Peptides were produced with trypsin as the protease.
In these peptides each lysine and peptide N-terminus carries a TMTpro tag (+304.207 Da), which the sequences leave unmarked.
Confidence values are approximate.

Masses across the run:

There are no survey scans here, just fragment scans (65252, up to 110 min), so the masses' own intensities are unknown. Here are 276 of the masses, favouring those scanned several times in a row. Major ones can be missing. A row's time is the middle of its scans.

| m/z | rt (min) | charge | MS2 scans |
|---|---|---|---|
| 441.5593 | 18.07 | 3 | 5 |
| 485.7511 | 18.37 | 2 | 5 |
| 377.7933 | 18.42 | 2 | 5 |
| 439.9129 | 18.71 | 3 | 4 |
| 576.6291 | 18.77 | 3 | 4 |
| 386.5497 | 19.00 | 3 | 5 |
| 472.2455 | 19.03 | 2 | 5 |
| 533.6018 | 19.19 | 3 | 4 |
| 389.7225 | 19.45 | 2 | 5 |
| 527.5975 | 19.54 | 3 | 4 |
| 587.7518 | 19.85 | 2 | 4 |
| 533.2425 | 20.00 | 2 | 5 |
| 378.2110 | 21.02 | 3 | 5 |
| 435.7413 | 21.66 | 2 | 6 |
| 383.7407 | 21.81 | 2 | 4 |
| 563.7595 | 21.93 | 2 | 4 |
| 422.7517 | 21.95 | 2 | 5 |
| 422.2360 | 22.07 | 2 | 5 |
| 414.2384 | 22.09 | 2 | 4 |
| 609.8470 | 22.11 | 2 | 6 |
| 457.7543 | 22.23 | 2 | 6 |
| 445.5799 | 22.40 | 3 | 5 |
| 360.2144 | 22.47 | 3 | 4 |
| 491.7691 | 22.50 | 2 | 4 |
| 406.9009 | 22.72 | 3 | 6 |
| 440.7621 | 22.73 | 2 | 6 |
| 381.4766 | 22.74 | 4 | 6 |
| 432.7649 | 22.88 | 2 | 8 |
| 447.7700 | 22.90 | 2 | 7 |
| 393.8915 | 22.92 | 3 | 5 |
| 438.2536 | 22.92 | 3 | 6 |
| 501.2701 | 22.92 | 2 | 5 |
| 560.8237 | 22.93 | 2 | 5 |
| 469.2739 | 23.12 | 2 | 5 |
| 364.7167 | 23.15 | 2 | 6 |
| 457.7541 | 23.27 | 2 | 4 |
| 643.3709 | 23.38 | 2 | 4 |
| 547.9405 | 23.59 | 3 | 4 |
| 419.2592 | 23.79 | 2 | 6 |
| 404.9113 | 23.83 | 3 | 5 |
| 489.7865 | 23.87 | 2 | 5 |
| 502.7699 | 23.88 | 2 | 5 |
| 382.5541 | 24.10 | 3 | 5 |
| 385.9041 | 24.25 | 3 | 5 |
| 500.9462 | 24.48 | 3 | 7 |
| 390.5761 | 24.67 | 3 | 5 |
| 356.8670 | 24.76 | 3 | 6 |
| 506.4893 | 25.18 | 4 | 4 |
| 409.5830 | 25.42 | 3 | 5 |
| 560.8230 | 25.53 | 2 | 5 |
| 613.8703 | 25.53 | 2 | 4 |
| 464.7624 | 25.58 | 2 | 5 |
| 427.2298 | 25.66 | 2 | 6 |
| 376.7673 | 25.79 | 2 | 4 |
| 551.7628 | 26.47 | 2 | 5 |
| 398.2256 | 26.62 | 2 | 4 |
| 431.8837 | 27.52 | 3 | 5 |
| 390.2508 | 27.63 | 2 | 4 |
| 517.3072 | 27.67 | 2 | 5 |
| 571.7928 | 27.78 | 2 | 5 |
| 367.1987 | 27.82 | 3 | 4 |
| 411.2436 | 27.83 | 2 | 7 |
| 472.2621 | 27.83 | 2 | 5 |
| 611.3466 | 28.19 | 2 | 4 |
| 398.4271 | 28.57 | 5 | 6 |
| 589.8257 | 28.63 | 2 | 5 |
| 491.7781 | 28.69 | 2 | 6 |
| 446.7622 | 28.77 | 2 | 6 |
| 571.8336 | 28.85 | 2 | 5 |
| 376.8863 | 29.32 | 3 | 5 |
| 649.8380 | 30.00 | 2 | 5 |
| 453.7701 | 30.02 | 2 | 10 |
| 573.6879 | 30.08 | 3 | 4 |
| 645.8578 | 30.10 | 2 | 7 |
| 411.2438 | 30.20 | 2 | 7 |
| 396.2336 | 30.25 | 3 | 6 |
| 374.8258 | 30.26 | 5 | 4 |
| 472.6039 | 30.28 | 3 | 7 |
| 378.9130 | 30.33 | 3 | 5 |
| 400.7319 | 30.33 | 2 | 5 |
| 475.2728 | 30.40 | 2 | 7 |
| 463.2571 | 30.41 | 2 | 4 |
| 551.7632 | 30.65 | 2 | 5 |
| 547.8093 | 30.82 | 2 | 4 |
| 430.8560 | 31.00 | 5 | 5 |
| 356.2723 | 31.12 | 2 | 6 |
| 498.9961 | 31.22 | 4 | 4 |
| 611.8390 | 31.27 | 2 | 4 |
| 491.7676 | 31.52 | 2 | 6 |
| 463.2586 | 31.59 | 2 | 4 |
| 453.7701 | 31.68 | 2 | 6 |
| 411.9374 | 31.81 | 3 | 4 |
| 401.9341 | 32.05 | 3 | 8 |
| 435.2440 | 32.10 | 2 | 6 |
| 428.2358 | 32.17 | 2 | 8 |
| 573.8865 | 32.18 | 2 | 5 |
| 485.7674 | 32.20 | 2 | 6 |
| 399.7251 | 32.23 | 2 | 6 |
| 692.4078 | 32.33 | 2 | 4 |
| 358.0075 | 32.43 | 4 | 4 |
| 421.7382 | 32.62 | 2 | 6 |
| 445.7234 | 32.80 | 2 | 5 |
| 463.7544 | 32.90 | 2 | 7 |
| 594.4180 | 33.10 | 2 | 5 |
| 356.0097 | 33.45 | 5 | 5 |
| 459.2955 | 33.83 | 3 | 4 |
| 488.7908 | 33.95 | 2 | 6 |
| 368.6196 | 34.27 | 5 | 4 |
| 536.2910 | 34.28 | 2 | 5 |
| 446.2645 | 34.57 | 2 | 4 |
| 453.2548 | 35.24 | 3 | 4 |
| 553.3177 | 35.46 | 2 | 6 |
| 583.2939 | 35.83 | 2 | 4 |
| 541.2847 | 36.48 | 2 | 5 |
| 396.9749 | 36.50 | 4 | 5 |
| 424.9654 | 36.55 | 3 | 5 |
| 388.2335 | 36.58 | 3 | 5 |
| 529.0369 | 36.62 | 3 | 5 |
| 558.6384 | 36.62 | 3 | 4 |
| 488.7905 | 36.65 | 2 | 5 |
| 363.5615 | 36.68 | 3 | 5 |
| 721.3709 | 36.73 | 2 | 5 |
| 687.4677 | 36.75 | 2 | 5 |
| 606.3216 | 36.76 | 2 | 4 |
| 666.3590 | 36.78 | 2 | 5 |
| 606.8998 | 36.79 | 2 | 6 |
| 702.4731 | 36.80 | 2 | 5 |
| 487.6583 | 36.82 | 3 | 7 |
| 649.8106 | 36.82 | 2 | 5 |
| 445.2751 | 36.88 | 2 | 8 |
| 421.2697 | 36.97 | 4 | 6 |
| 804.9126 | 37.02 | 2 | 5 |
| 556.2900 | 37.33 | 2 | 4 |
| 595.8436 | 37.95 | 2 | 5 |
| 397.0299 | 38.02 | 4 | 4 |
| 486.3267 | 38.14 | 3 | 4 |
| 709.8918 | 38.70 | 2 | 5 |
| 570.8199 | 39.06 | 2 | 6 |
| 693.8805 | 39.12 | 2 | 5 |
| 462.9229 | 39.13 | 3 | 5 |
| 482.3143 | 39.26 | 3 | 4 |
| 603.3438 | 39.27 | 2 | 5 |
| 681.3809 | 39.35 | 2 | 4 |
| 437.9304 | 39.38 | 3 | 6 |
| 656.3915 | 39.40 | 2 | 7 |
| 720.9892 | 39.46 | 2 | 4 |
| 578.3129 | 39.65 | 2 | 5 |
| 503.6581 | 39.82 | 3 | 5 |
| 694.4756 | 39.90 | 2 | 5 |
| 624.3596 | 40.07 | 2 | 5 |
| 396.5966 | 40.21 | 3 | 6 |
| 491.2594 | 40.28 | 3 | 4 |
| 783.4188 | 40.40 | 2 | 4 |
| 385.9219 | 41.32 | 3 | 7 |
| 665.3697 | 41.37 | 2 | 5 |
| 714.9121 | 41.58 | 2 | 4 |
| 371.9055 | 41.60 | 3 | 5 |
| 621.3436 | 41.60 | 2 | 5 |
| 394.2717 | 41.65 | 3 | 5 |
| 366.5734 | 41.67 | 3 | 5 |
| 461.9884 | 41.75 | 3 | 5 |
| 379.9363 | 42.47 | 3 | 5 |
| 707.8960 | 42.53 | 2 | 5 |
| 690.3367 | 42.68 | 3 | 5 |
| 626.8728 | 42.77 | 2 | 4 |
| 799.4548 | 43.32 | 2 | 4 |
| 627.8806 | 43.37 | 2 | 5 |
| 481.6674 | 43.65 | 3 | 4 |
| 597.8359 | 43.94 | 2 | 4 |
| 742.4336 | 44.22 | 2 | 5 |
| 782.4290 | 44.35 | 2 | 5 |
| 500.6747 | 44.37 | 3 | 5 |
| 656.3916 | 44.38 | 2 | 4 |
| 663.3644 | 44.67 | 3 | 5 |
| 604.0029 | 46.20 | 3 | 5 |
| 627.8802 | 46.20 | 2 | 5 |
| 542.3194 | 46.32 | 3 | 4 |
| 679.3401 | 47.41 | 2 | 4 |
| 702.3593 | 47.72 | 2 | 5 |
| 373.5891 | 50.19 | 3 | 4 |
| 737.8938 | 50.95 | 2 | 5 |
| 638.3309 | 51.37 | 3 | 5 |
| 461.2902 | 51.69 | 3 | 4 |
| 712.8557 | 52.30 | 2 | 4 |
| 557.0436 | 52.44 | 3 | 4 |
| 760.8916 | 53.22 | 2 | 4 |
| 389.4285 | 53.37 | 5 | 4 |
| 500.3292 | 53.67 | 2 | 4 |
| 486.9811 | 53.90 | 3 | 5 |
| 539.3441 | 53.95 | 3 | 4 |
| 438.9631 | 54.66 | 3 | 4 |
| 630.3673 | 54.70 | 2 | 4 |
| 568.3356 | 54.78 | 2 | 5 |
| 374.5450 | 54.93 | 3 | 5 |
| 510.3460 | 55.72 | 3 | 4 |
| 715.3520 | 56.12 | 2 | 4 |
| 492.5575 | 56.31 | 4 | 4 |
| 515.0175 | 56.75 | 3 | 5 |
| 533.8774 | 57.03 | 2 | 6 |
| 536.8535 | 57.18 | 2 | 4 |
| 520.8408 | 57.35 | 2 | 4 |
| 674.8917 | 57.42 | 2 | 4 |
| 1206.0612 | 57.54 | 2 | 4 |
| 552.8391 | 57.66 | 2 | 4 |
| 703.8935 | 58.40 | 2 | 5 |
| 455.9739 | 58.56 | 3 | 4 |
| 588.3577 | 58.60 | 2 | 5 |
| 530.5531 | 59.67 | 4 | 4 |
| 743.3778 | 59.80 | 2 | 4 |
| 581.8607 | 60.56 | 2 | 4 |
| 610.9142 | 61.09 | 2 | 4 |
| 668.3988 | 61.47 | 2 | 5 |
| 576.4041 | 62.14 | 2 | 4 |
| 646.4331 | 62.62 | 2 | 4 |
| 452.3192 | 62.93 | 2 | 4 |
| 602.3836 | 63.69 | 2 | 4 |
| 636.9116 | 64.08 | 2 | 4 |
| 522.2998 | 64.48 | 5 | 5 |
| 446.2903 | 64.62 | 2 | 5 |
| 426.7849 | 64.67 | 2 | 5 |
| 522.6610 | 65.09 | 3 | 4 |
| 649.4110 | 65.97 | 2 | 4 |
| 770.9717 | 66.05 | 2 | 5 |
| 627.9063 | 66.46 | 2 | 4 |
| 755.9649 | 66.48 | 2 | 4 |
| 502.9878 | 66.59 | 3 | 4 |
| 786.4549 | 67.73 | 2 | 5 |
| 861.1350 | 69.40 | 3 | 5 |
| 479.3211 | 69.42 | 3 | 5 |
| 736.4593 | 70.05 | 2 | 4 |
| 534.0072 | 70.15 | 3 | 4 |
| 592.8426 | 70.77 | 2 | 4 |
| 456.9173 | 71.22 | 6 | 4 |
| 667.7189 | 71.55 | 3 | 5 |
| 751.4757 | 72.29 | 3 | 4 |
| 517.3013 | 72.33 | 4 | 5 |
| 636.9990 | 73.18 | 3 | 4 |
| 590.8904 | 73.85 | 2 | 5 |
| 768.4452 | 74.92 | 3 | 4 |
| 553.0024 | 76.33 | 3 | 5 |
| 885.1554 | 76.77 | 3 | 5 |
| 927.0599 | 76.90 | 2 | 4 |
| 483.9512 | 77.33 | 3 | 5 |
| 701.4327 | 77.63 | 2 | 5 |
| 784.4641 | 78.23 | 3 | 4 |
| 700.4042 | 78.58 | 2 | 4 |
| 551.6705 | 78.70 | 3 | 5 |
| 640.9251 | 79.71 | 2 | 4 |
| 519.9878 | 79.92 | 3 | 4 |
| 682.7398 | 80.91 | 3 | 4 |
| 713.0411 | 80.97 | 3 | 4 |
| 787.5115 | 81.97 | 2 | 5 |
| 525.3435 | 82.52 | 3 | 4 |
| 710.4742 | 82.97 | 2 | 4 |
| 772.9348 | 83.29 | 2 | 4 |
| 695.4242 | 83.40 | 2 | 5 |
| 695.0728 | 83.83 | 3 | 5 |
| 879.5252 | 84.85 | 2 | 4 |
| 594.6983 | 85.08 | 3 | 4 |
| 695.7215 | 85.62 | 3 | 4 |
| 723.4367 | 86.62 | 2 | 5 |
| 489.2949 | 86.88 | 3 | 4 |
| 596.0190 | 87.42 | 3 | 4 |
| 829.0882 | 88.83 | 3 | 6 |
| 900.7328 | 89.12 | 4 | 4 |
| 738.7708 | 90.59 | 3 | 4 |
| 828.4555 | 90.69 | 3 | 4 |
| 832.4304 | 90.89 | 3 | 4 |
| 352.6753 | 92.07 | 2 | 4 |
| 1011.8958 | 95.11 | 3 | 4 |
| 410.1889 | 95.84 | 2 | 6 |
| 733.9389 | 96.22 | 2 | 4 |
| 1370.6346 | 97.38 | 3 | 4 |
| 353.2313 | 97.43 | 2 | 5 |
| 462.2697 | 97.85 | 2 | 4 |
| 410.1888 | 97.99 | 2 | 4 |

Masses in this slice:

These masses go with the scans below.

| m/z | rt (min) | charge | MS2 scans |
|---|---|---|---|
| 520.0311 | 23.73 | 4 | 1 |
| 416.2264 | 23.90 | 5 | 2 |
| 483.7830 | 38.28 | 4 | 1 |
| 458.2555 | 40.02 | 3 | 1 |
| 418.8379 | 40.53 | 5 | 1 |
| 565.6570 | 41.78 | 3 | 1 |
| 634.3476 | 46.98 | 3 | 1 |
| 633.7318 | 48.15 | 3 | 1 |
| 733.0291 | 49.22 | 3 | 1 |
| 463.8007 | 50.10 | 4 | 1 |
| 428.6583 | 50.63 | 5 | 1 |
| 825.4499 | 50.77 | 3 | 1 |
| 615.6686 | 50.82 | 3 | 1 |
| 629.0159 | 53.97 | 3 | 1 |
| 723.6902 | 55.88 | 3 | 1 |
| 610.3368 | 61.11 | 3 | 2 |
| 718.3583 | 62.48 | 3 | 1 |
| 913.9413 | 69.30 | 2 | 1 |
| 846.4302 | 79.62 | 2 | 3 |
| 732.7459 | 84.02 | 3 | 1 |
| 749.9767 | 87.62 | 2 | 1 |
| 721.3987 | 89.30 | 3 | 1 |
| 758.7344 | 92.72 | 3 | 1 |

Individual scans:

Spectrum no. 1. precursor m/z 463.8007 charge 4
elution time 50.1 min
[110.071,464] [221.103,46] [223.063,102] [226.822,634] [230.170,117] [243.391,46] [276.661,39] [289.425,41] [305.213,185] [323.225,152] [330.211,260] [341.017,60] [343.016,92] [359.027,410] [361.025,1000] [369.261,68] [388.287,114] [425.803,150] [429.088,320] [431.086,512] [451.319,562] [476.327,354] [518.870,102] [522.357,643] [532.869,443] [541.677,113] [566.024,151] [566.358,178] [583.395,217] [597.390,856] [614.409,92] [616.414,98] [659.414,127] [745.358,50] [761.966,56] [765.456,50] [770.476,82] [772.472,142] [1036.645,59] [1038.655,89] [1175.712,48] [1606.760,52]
Best match: KLTLEHAK
Conf.: 99%
Ion assignments: b5 2+ at 597.390; y2 at 522.357; y1 at 451.319; H immonium at 110.071; b4 2+ at 532.869; b3 2+ at 476.327; y3 2+ at 330.211; tag ion at 305.213; b2 2+ at 425.803; y3 at 659.414; b1 2+ at 369.261

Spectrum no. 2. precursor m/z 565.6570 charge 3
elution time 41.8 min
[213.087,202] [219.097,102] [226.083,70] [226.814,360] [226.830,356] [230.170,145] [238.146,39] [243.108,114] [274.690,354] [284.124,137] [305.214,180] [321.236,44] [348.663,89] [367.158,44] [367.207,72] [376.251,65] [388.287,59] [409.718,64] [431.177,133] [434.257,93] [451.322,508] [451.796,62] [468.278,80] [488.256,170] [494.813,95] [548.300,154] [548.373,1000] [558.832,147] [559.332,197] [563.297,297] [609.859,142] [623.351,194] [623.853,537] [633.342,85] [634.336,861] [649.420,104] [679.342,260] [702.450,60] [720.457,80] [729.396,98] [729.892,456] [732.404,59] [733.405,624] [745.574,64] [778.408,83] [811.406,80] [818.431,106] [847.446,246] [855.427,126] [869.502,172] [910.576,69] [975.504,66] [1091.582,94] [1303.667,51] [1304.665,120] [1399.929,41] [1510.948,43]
Best match: EEAVNQATPK
Conf.: 99%
Ion assignments: y2 at 548.373; b3 at 634.336; b4 at 733.405; y1 at 451.322; y2 2+ at 274.690; b2 at 563.297; b5 at 847.446; tag ion at 305.214; internal-NQ at 243.108; y3 at 649.420; b1 at 434.257; y4 at 720.457; b6 at 975.504; y4-H2O at 702.450

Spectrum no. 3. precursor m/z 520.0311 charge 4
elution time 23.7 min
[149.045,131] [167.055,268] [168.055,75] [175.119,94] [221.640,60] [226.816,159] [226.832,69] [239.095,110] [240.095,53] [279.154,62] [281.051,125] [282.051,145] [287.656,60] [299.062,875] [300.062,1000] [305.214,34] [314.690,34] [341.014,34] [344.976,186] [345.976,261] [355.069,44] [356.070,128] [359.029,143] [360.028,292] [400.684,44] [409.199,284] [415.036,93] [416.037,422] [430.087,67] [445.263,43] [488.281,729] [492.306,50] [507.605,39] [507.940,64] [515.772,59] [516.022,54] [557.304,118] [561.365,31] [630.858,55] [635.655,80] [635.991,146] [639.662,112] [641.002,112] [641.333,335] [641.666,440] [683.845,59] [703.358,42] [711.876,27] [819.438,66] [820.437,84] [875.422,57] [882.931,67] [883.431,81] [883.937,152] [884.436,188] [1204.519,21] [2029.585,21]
Best match: HDVKGDNEENRR
Conf.: 90%
Ion assignments: y6 2+ at 409.199; b2 at 557.304; y1 at 175.119; y10 3+ isotope at 507.940; b2 2+ at 279.154; b1 2+ at 221.640; y4 2+ at 287.656; p-NH3 4+ at 515.772; b6 2+ at 630.858; p-NH3 4+ isotope at 516.022; y6-NH3 2+ at 400.684; y3 at 445.263; y5 at 703.358; y10 3+ at 507.605; tag ion at 305.214

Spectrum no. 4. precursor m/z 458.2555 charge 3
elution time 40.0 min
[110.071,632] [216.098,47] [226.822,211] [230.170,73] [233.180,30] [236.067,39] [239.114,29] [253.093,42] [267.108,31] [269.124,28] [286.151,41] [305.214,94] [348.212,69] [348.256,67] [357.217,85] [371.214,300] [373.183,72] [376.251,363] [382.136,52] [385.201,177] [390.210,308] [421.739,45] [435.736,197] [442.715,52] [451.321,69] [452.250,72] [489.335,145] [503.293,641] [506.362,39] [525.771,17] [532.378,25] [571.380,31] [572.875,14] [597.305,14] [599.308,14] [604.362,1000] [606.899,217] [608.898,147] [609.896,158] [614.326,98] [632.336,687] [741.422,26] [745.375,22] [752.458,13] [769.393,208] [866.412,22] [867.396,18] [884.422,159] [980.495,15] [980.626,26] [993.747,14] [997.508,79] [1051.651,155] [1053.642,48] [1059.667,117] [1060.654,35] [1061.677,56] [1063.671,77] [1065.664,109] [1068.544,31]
Best match: AIDHELSQR
Conf.: 99%
Ion assignments: b3 at 604.362; y5 at 632.336; y4 at 503.293; H immonium at 110.071; b1 at 376.251; y3 at 390.210; b4 2+ at 371.214; y6 at 769.393; b5 2+ at 435.736; y6 2+ at 385.201; y7 at 884.422; b2 at 489.335; y5-H2O at 614.326; tag ion at 305.214; y8 at 997.508; y3-NH3 at 373.183; p-H2O 3+ at 452.250; a1 at 348.256; y7 2+ at 442.715; internal-DHE at 382.136; internal-SQ at 216.098; internal-DH at 253.093; y2-NH3 at 286.151; internal-HE at 267.108; internal-HE-CO at 239.114; b4 at 741.422; y7-H2O at 866.412; y7-NH3 at 867.396

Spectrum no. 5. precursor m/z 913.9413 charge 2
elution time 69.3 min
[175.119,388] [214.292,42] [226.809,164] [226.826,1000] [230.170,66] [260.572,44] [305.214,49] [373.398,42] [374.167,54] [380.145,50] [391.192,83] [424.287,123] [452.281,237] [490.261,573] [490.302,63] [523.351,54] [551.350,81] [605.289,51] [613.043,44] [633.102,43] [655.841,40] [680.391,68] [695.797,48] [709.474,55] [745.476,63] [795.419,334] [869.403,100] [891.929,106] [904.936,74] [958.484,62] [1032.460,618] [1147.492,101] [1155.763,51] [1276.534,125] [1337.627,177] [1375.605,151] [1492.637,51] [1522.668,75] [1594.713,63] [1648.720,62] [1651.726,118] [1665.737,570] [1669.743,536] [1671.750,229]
Best match: FVEDYTYDVTDR
Conf.: 99%
Ion assignments: y8 at 1032.460; y4 at 490.261; y1 at 175.119; b4 at 795.419; b1 at 452.281; b8 at 1337.627; y11 at 1375.605; y10 at 1276.534; a1 at 424.287; y9 at 1147.492; y7 at 869.403; y3 at 391.192; b2 at 551.350; p-H2O 2+ at 904.936; b3 at 680.391; b5 at 958.484; a2 at 523.351; y3-NH3 at 374.167; y5 at 605.289; internal-DYT at 380.145; tag ion at 305.214

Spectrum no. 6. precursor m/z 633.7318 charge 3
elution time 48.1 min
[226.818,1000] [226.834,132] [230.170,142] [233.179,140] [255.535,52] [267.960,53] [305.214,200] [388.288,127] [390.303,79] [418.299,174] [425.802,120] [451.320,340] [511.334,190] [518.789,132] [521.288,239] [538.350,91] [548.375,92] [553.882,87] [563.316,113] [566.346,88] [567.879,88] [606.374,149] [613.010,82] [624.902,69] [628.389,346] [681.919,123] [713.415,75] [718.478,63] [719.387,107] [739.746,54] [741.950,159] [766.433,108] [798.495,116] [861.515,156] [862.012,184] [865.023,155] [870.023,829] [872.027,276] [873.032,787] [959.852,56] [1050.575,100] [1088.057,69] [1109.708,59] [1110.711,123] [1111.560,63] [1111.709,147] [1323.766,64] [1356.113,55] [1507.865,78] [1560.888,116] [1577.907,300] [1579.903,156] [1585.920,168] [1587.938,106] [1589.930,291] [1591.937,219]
Best match: no confident match

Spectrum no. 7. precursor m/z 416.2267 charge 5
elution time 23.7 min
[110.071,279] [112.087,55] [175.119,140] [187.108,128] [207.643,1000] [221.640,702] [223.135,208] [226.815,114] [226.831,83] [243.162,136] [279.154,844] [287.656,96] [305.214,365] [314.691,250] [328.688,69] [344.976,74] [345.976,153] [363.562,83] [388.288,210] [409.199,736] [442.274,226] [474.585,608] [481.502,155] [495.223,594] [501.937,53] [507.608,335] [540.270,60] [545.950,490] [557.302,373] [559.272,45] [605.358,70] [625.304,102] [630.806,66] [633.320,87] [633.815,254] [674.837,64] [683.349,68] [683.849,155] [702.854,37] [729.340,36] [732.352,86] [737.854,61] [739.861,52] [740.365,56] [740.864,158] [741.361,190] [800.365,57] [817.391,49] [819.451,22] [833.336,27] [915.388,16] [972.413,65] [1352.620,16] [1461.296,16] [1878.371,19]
The same neutral mass as scan 3, in a different charge state and at about the same time. Recurring here: scan 3's b1 2+, b2, b2 2+, y1, y4 2+, y6 2+ and y10 3+.
Best match: HDVKGDNEENRR
Conf.: 99%
Ion assignments: b2 2+ at 279.154; y6 2+ at 409.199; b1 2+ at 221.640; y9 3+ at 474.585; y8 2+ at 495.223; y11 3+ at 545.950; b2 at 557.302; tag ion at 305.214; y10 3+ at 507.608; H immonium at 110.071; b1 at 442.274; y3 2+ at 223.135; y1 at 175.119; y4 2+ at 287.656; b4 3+ at 363.562; internal-KGD at 605.358; b3 2+ at 328.688; y8-NH3 at 972.413; y6-NH3 at 800.365; R-NH3 immonium at 112.087; b8 3+ at 501.937; y6 at 817.391; y9-NH3 2+ at 702.854; y7-NH3 at 915.388

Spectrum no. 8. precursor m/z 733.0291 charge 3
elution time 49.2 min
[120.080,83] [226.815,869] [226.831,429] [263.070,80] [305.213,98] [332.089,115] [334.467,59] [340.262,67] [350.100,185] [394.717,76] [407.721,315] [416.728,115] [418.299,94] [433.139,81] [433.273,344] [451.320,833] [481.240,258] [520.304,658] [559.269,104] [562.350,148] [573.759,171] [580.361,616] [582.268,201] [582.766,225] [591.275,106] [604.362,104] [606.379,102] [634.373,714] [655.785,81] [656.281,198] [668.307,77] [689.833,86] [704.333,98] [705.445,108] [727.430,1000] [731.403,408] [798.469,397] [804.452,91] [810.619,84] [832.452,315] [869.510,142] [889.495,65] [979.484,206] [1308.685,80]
Best match: QSPNTM(+15.99)SDM(+15.99)AAFEK
Conf.: 99%
Ion assignments: y3 at 727.430; y1 at 451.320; b2 at 520.304; y2 at 580.361; b4 at 731.403; y4 at 798.469; b1 at 433.273; b5 at 832.452; b6 at 979.484; internal-M(+15.99)SD at 350.100; y2-H2O at 562.350; y5 at 869.510; internal-M(+15.99)SD-H2O at 332.089; tag ion at 305.213; a5 at 804.452; F immonium at 120.080; internal-DM(+15.99) at 263.070

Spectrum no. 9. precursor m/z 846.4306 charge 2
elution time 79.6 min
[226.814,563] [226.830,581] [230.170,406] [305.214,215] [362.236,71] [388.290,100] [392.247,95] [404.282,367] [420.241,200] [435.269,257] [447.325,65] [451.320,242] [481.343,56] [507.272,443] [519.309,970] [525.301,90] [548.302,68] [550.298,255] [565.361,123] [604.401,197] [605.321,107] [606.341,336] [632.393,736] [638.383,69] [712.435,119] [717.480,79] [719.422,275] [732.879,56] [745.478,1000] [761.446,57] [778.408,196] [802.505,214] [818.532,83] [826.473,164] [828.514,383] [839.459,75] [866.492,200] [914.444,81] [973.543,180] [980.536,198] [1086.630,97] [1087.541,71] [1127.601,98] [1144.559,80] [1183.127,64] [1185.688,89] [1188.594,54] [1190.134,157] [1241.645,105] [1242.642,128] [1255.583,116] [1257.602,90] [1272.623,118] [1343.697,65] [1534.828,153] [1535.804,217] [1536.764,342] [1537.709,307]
Best match: DQGPPDLDDIFR
Conf.: 90%
Ion assignments: y3 at 435.269; y4 at 550.298; tag ion at 305.214; b1 at 420.241; y6 at 778.408; y11 at 1272.623; y11-NH3 at 1255.583; b3 at 605.321; a1 at 392.247; b9 at 1257.602; y10 at 1144.559; y9 at 1087.541; b2 at 548.302
Looks chimeric with: SDVLFNFNK (2+, m/z 846.48): y1 at 451.320; b2 at 507.272; y2 at 565.361; b3 at 606.341; y3 at 712.435; b4 at 719.422; y4 at 826.473; b5 at 866.492; y5 at 973.543; b6 at 980.536; y6 at 1086.630; b7 at 1127.601; y7 at 1185.688; b8 at 1241.645

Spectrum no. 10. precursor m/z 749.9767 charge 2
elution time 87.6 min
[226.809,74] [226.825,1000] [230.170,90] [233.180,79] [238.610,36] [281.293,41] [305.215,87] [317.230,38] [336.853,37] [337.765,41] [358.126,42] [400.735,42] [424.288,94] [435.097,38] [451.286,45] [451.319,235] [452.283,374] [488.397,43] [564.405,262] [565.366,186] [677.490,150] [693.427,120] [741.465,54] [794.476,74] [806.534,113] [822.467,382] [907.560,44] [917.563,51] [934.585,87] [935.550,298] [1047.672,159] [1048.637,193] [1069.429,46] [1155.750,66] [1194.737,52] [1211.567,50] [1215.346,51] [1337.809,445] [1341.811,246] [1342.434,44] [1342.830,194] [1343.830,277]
Best match: FLQEILK
Conf.: 99%
Ion assignments: b4 at 822.467; b1 at 452.283; b5 at 935.550; y2 at 564.405; y1 at 451.319; b6 at 1048.637; b2 at 565.366; y6 at 1047.672; y3 at 677.490; b3 at 693.427; y4 at 806.534; a1 at 424.288; tag ion at 305.215; y5 at 934.585; a4 at 794.476; p-NH3 2+ at 741.465; y5-NH3 at 917.563; a5 at 907.560

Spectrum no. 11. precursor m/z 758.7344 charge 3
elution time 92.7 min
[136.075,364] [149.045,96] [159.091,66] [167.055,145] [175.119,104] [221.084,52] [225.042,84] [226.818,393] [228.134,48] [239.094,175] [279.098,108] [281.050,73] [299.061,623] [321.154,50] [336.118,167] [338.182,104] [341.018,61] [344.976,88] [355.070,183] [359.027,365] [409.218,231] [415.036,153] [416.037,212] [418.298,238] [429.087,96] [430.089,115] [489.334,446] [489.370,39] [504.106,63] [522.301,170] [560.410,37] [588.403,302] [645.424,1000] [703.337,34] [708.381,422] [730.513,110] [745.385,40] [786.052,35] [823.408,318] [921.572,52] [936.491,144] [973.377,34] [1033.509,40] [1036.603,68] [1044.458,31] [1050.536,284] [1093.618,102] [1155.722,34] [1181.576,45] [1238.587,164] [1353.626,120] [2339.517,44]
Best match: LAVGLYDGMNLDWLAYR
Conf.: 99%
Ion assignments: b4 at 645.424; b2 at 489.334; y5 at 708.381; Y immonium at 136.075; y6 at 823.408; b3 at 588.403; y8 at 1050.536; b1 at 418.298; y3 at 409.218; y4 at 522.301; internal-YDG at 336.118; y10 at 1238.587; y7 at 936.491; y11 at 1353.626; internal-YD at 279.098; y1 at 175.119; y2 at 338.182; b8 at 1093.618; b7 at 1036.603; W immonium at 159.091; b6 at 921.572; y2-NH3 at 321.154; internal-NL at 228.134; y9 at 1181.576; y8-NH3 at 1033.509; a3 at 560.410

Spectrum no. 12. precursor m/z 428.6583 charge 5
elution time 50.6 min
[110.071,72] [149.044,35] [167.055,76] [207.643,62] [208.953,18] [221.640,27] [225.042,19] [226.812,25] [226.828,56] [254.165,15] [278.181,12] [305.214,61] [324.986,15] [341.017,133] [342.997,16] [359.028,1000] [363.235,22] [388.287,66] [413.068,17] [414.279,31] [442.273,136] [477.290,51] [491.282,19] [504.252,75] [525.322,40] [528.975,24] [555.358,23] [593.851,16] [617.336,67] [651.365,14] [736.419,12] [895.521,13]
Best match: HILGLDHKISNQR
Conf.: 99%
Ion assignments: b1 at 442.273; y4 at 504.252; H immonium at 110.071; y5 at 617.336; tag ion at 305.214; b6 2+ at 477.290; y6 2+ at 525.322; a1 at 414.279; b1 2+ at 221.640; y11 3+ at 528.975; b2 at 555.358; b4 2+ at 363.235; y10 3+ at 491.282; y7 2+ at 593.851; y8 2+ at 651.365; b2 2+ at 278.181; y10 2+ at 736.419

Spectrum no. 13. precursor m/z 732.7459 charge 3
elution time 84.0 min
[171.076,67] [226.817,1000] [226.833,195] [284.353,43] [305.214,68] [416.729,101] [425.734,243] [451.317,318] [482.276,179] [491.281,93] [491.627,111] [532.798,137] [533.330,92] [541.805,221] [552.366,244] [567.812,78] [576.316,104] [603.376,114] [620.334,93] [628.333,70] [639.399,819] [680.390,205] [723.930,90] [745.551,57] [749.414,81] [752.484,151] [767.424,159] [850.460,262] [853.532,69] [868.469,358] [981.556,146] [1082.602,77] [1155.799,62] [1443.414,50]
Best match: DLFSTLTSSSTLSTK
Conf.: 99%
Ion assignments: y3 at 639.399; b5 at 868.469; y1 at 451.317; b5-H2O at 850.460; y2 at 552.366; b3 at 680.390; b4 at 767.424; y4 at 752.484; b6 at 981.556; b2 at 533.330; b4-H2O at 749.414; b7 at 1082.602; y5 at 853.532; tag ion at 305.214

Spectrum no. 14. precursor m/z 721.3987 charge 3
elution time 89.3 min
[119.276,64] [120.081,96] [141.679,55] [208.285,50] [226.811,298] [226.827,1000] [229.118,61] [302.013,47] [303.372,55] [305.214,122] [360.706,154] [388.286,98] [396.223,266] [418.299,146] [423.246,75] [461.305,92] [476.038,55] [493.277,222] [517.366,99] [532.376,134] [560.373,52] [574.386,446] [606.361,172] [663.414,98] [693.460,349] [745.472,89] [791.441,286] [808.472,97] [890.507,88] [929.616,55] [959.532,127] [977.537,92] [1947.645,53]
Best match: GMINAVSFMVKVEE
Conf.: 90%
Ion assignments: b5 at 791.441; y4-NH3 2+ at 396.223; b2 at 493.277; b3 at 606.361; b7-H2O at 959.532; tag ion at 305.214; internal-MVK at 663.414; y4 at 808.472; F immonium at 120.081; b7 at 977.537; b6 at 890.507

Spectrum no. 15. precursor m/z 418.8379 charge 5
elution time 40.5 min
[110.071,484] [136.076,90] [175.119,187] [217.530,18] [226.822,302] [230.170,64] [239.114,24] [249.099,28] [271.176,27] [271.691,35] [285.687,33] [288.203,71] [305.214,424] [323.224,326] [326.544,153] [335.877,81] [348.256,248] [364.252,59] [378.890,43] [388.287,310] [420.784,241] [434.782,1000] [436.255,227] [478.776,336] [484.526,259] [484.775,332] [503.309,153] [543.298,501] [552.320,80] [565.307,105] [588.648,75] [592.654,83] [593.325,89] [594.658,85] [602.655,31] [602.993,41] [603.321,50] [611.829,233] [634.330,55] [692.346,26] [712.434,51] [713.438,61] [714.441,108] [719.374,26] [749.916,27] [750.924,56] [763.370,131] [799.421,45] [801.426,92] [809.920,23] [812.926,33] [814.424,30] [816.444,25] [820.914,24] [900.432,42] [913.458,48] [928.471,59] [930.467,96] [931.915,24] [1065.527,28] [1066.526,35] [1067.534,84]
Best match: no reliable match

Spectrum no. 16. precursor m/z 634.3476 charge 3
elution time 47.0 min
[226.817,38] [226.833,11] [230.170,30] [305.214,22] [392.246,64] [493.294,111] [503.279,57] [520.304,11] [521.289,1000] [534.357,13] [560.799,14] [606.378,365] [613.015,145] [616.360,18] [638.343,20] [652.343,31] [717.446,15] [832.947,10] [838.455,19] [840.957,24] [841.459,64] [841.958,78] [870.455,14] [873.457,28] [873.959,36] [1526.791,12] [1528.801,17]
Best match: AVLEERADDM(+15.99)K
Conf.: 60%
Other contenders: another sequence or form (prob. 40%)
Ion assignments: p-CH4SO 3+ at 613.015; b6-NH3 2+ at 493.294; b9 2+ at 652.343; tag ion at 305.214; b4 at 717.446; y2-CH4SO at 534.357

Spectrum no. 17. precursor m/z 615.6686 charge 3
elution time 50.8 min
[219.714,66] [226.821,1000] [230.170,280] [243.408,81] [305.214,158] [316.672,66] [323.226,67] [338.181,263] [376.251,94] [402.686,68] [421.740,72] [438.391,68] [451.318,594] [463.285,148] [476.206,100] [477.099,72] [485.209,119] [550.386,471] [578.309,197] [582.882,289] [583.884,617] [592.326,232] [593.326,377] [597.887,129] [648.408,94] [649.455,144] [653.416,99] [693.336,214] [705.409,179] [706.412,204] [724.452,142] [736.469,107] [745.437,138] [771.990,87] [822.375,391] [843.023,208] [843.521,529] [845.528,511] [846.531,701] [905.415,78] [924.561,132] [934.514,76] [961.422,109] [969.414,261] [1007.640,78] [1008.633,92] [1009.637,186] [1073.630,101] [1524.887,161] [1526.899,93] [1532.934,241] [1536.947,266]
Best match: GTDDEM(+15.99)VQVVK
Conf.: 99%
Ion assignments: y1 at 451.318; y2 at 550.386; b5 at 822.375; b6 at 969.414; b4 at 693.336; b3 at 578.309; tag ion at 305.214; b2 at 463.285; y3 at 649.455; b6-CH4SO at 905.415

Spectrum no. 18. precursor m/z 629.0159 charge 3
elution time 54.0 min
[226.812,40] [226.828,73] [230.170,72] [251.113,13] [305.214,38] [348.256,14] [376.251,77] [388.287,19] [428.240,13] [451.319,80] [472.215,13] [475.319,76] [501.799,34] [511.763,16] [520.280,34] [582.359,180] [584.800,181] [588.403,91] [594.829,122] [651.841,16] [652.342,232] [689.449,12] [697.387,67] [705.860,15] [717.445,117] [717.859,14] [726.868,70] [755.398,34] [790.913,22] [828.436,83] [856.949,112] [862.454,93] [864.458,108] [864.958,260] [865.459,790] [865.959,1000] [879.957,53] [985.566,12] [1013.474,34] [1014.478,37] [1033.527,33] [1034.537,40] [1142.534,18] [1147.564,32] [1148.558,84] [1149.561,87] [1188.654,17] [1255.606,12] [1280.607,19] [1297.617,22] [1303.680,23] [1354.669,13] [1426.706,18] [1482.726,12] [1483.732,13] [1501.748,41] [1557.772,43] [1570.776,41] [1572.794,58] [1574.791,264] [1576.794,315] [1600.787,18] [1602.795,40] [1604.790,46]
Best match: AVLEERADDMK
Conf.: 99%
Ion assignments: b9 2+ at 652.342; y7 2+ at 584.800; y2 at 582.359; b8 2+ at 594.829; b4 at 717.445; b3 at 588.403; y1 at 451.319; b1 at 376.251; b2 at 475.319; y3 at 697.387; tag ion at 305.214; y10 2+ at 755.398; y6 2+ at 520.280; b6 2+ at 501.799; b9 at 1303.680; y8-NH3 at 1280.607; b8 at 1188.654; y6-NH3 2+ at 511.763; y9 2+ at 705.860; b10 2+ at 717.859; a1 at 348.256; internal-ERAD at 472.215; a4 at 689.449; b6-NH3 at 985.566

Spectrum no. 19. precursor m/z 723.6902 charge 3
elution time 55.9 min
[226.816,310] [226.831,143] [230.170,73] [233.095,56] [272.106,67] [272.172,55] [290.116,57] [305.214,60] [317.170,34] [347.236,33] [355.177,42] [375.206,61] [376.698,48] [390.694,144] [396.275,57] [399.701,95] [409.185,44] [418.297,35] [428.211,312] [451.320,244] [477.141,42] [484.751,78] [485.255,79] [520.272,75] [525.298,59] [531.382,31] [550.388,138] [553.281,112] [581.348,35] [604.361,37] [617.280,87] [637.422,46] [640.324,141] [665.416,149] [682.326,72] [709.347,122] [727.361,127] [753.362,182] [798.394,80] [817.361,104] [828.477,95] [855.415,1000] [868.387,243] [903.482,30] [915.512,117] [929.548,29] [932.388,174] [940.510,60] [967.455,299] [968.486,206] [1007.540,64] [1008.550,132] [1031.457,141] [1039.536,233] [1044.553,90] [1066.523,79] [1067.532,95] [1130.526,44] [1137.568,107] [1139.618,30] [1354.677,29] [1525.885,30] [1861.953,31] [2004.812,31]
Best match: GYDSAGLAVVDAEGHM(+15.99)TR
Conf.: 99%
Ion assignments: b6 at 855.415; y9-CH4SO at 967.455; y8-CH4SO at 868.387; b8 at 1039.536; y7-CH4SO at 753.362; y8 at 932.388; b3 at 640.324; y9 at 1031.457; b4 at 727.361; b4-H2O at 709.347; y5-CH4SO at 553.281; y11-CH4SO at 1137.568; y7 at 817.361; y10-CH4SO isotope at 1067.532; y5 at 617.280; b5 at 798.394; y10-CH4SO at 1066.523; y6-CH4SO at 682.326; tag ion at 305.214; b2 at 525.298; y7 2+ at 409.185; y10 at 1130.526

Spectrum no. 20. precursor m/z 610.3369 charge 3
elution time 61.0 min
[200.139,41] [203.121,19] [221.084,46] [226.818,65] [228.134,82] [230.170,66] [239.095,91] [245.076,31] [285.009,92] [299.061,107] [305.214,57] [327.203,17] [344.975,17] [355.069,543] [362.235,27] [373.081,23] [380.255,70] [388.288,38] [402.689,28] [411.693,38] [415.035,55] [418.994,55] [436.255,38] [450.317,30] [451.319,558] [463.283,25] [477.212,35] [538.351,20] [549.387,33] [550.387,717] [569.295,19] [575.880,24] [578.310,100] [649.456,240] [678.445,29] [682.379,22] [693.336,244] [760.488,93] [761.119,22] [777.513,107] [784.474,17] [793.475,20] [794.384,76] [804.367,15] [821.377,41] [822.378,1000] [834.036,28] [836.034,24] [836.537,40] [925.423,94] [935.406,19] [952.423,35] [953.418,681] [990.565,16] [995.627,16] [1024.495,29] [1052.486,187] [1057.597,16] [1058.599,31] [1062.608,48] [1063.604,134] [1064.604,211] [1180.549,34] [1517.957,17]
Against scan 17, the neutral mass is about 16.00 Da lighter. The peaks in common include that scan's b2, b3, b4, b5, y1, y2 and y3. Shifted by that mass: that scan's b6 to 953.418.
Best match: GTDDEMVQVVK
Conf.: 99%
Ion assignments: b5 at 822.378; y2 at 550.387; b6 at 953.418; y1 at 451.319; b4 at 693.336; y3 at 649.456; b7 at 1052.486; y4 at 777.513; b3 at 578.310; a6 at 925.423; y4-NH3 at 760.488; internal-VQ at 228.134; a5 at 794.384; tag ion at 305.214; internal-VQ-CO at 200.139; b8 at 1180.549; internal-DE at 245.076; a7 at 1024.495; b1 at 362.235; b2 at 463.283; b6-H2O at 935.406; internal-VQV at 327.203; b5-H2O at 804.367

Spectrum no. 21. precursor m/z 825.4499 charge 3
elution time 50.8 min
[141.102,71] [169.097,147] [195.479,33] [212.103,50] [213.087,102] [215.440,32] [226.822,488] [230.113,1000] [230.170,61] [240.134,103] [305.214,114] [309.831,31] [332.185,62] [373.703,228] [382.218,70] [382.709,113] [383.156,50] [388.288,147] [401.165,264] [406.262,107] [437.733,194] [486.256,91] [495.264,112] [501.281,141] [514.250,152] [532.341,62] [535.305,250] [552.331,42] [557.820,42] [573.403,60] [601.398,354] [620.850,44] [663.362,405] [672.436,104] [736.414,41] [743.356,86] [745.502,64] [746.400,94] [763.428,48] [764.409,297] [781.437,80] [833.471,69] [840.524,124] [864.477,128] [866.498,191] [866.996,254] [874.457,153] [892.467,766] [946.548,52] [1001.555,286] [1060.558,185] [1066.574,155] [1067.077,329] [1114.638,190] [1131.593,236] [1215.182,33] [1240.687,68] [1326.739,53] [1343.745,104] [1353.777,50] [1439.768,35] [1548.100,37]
Best match: TEQTQPAAPAKPTSDIPN
Conf.: 99%
Ion assignments: y2 at 230.113; b5 at 892.467; b3 at 663.362; internal-PAK at 601.398; b15 2+ isotope at 1067.077; b4 at 764.409; internal-PTSD at 401.165; b11 2+ isotope at 866.996; b2 at 535.305; b8 at 1131.593; b11 2+ at 866.498; b7 at 1060.558; b15 2+ at 1066.574; b5-H2O at 874.457; internal-PTSDI at 514.250; internal-PA at 169.097; a5 at 864.477; internal-PAAPAK at 840.524; tag ion at 305.214; b1 at 406.262; internal-APAK at 672.436; y10 at 1343.745; internal-PAA at 240.134; y2-NH3 at 213.087; b4-H2O at 746.400; y7 at 743.356; internal-PA-CO at 141.102; y2-H2O at 212.103; a4 at 736.414

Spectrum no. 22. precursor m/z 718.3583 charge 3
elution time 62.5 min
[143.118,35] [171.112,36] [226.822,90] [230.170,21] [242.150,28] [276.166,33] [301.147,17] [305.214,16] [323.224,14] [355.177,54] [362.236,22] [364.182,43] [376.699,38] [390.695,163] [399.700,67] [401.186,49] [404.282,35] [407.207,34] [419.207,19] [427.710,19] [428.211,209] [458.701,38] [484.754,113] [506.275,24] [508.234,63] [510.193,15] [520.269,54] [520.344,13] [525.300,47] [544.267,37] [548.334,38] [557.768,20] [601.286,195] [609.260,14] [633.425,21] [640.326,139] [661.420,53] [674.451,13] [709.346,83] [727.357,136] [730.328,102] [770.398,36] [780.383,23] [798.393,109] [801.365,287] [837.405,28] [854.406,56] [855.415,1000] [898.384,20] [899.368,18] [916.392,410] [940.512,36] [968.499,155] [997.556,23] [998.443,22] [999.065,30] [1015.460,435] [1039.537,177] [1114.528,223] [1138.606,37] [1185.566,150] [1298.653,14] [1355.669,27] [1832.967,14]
Compared with scan 19, this peptide measures about 16.00 Da lighter. Shared peaks include scan 19's b2, b3, b4, b5, b6 and b8. Moved by the same mass, divided by the ion's charge: that scan's y5 to 601.286, y7 to 801.365, y7 2+ to 401.186, y8 to 916.392, y9 to 1015.460.
Best match: GYDSAGLAVVDAEGHMTR
Conf.: 99%
Ion assignments: b6 at 855.415; y9 at 1015.460; y8 at 916.392; y7 at 801.365; y10 at 1114.528; y5 at 601.286; b8 at 1039.537; b7 at 968.499; y11 at 1185.566; b3 at 640.326; b4 at 727.357; b5 at 798.393; y6 at 730.328; b4-H2O at 709.346; y9 2+ at 508.234; y7 2+ at 401.186; b2 at 525.300; y8 2+ at 458.701; b9 at 1138.606; y4 at 544.267; internal-GL at 171.112; a5 at 770.398; internal-GL-CO at 143.118; y3 at 407.207; y2 at 276.166; b6-H2O at 837.405; internal-AGL at 242.150; y13 at 1355.669; b5-H2O at 780.383; b1 at 362.236; y9-NH3 at 998.443; y10 2+ at 557.768; y8-H2O at 898.384; y8-NH3 at 899.368; y5 2+ at 301.147; tag ion at 305.214; y12 at 1298.653

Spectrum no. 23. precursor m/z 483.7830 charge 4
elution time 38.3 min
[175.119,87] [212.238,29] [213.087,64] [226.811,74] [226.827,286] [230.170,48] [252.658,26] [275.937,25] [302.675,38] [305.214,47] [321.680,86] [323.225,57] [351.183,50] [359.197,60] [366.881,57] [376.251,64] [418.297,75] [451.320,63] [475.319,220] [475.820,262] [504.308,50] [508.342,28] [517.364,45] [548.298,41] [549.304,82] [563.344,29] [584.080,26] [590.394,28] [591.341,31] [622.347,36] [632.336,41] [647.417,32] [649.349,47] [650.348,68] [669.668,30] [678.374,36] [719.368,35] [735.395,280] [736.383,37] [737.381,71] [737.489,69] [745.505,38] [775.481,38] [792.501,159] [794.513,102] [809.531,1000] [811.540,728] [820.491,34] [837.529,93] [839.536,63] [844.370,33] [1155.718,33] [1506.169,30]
Best match: no peptide assigned

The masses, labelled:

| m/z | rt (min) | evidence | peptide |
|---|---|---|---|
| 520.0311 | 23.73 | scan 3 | HDVKGDNEENRR |
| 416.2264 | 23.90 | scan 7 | HDVKGDNEENRR |
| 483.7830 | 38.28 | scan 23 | unknown |
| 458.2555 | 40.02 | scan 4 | AIDHELSQR |
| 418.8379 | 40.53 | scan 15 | unknown |
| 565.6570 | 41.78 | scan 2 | EEAVNQATPK |
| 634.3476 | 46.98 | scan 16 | AVLEERADDM(+15.99)K (uncertain) |
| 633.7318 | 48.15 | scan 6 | unknown |
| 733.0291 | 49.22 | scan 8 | QSPNTM(+15.99)SDM(+15.99)AAFEK |
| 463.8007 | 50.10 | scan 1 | KLTLEHAK |
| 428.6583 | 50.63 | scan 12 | HILGLDHKISNQR |
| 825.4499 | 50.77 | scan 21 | TEQTQPAAPAKPTSDIPN |
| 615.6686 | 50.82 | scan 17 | GTDDEM(+15.99)VQVVK |
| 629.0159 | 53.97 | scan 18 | AVLEERADDMK |
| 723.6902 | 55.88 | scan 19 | GYDSAGLAVVDAEGHM(+15.99)TR |
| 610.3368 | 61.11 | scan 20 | GTDDEMVQVVK |
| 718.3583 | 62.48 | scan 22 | GYDSAGLAVVDAEGHMTR |
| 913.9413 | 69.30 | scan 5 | FVEDYTYDVTDR |
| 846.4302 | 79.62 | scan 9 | DQGPPDLDDIFR |
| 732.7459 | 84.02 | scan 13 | DLFSTLTSSSTLSTK |
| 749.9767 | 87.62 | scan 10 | FLQEILK |
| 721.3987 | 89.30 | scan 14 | GMINAVSFMVKVEE |
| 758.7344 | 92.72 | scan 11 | LAVGLYDGMNLDWLAYR |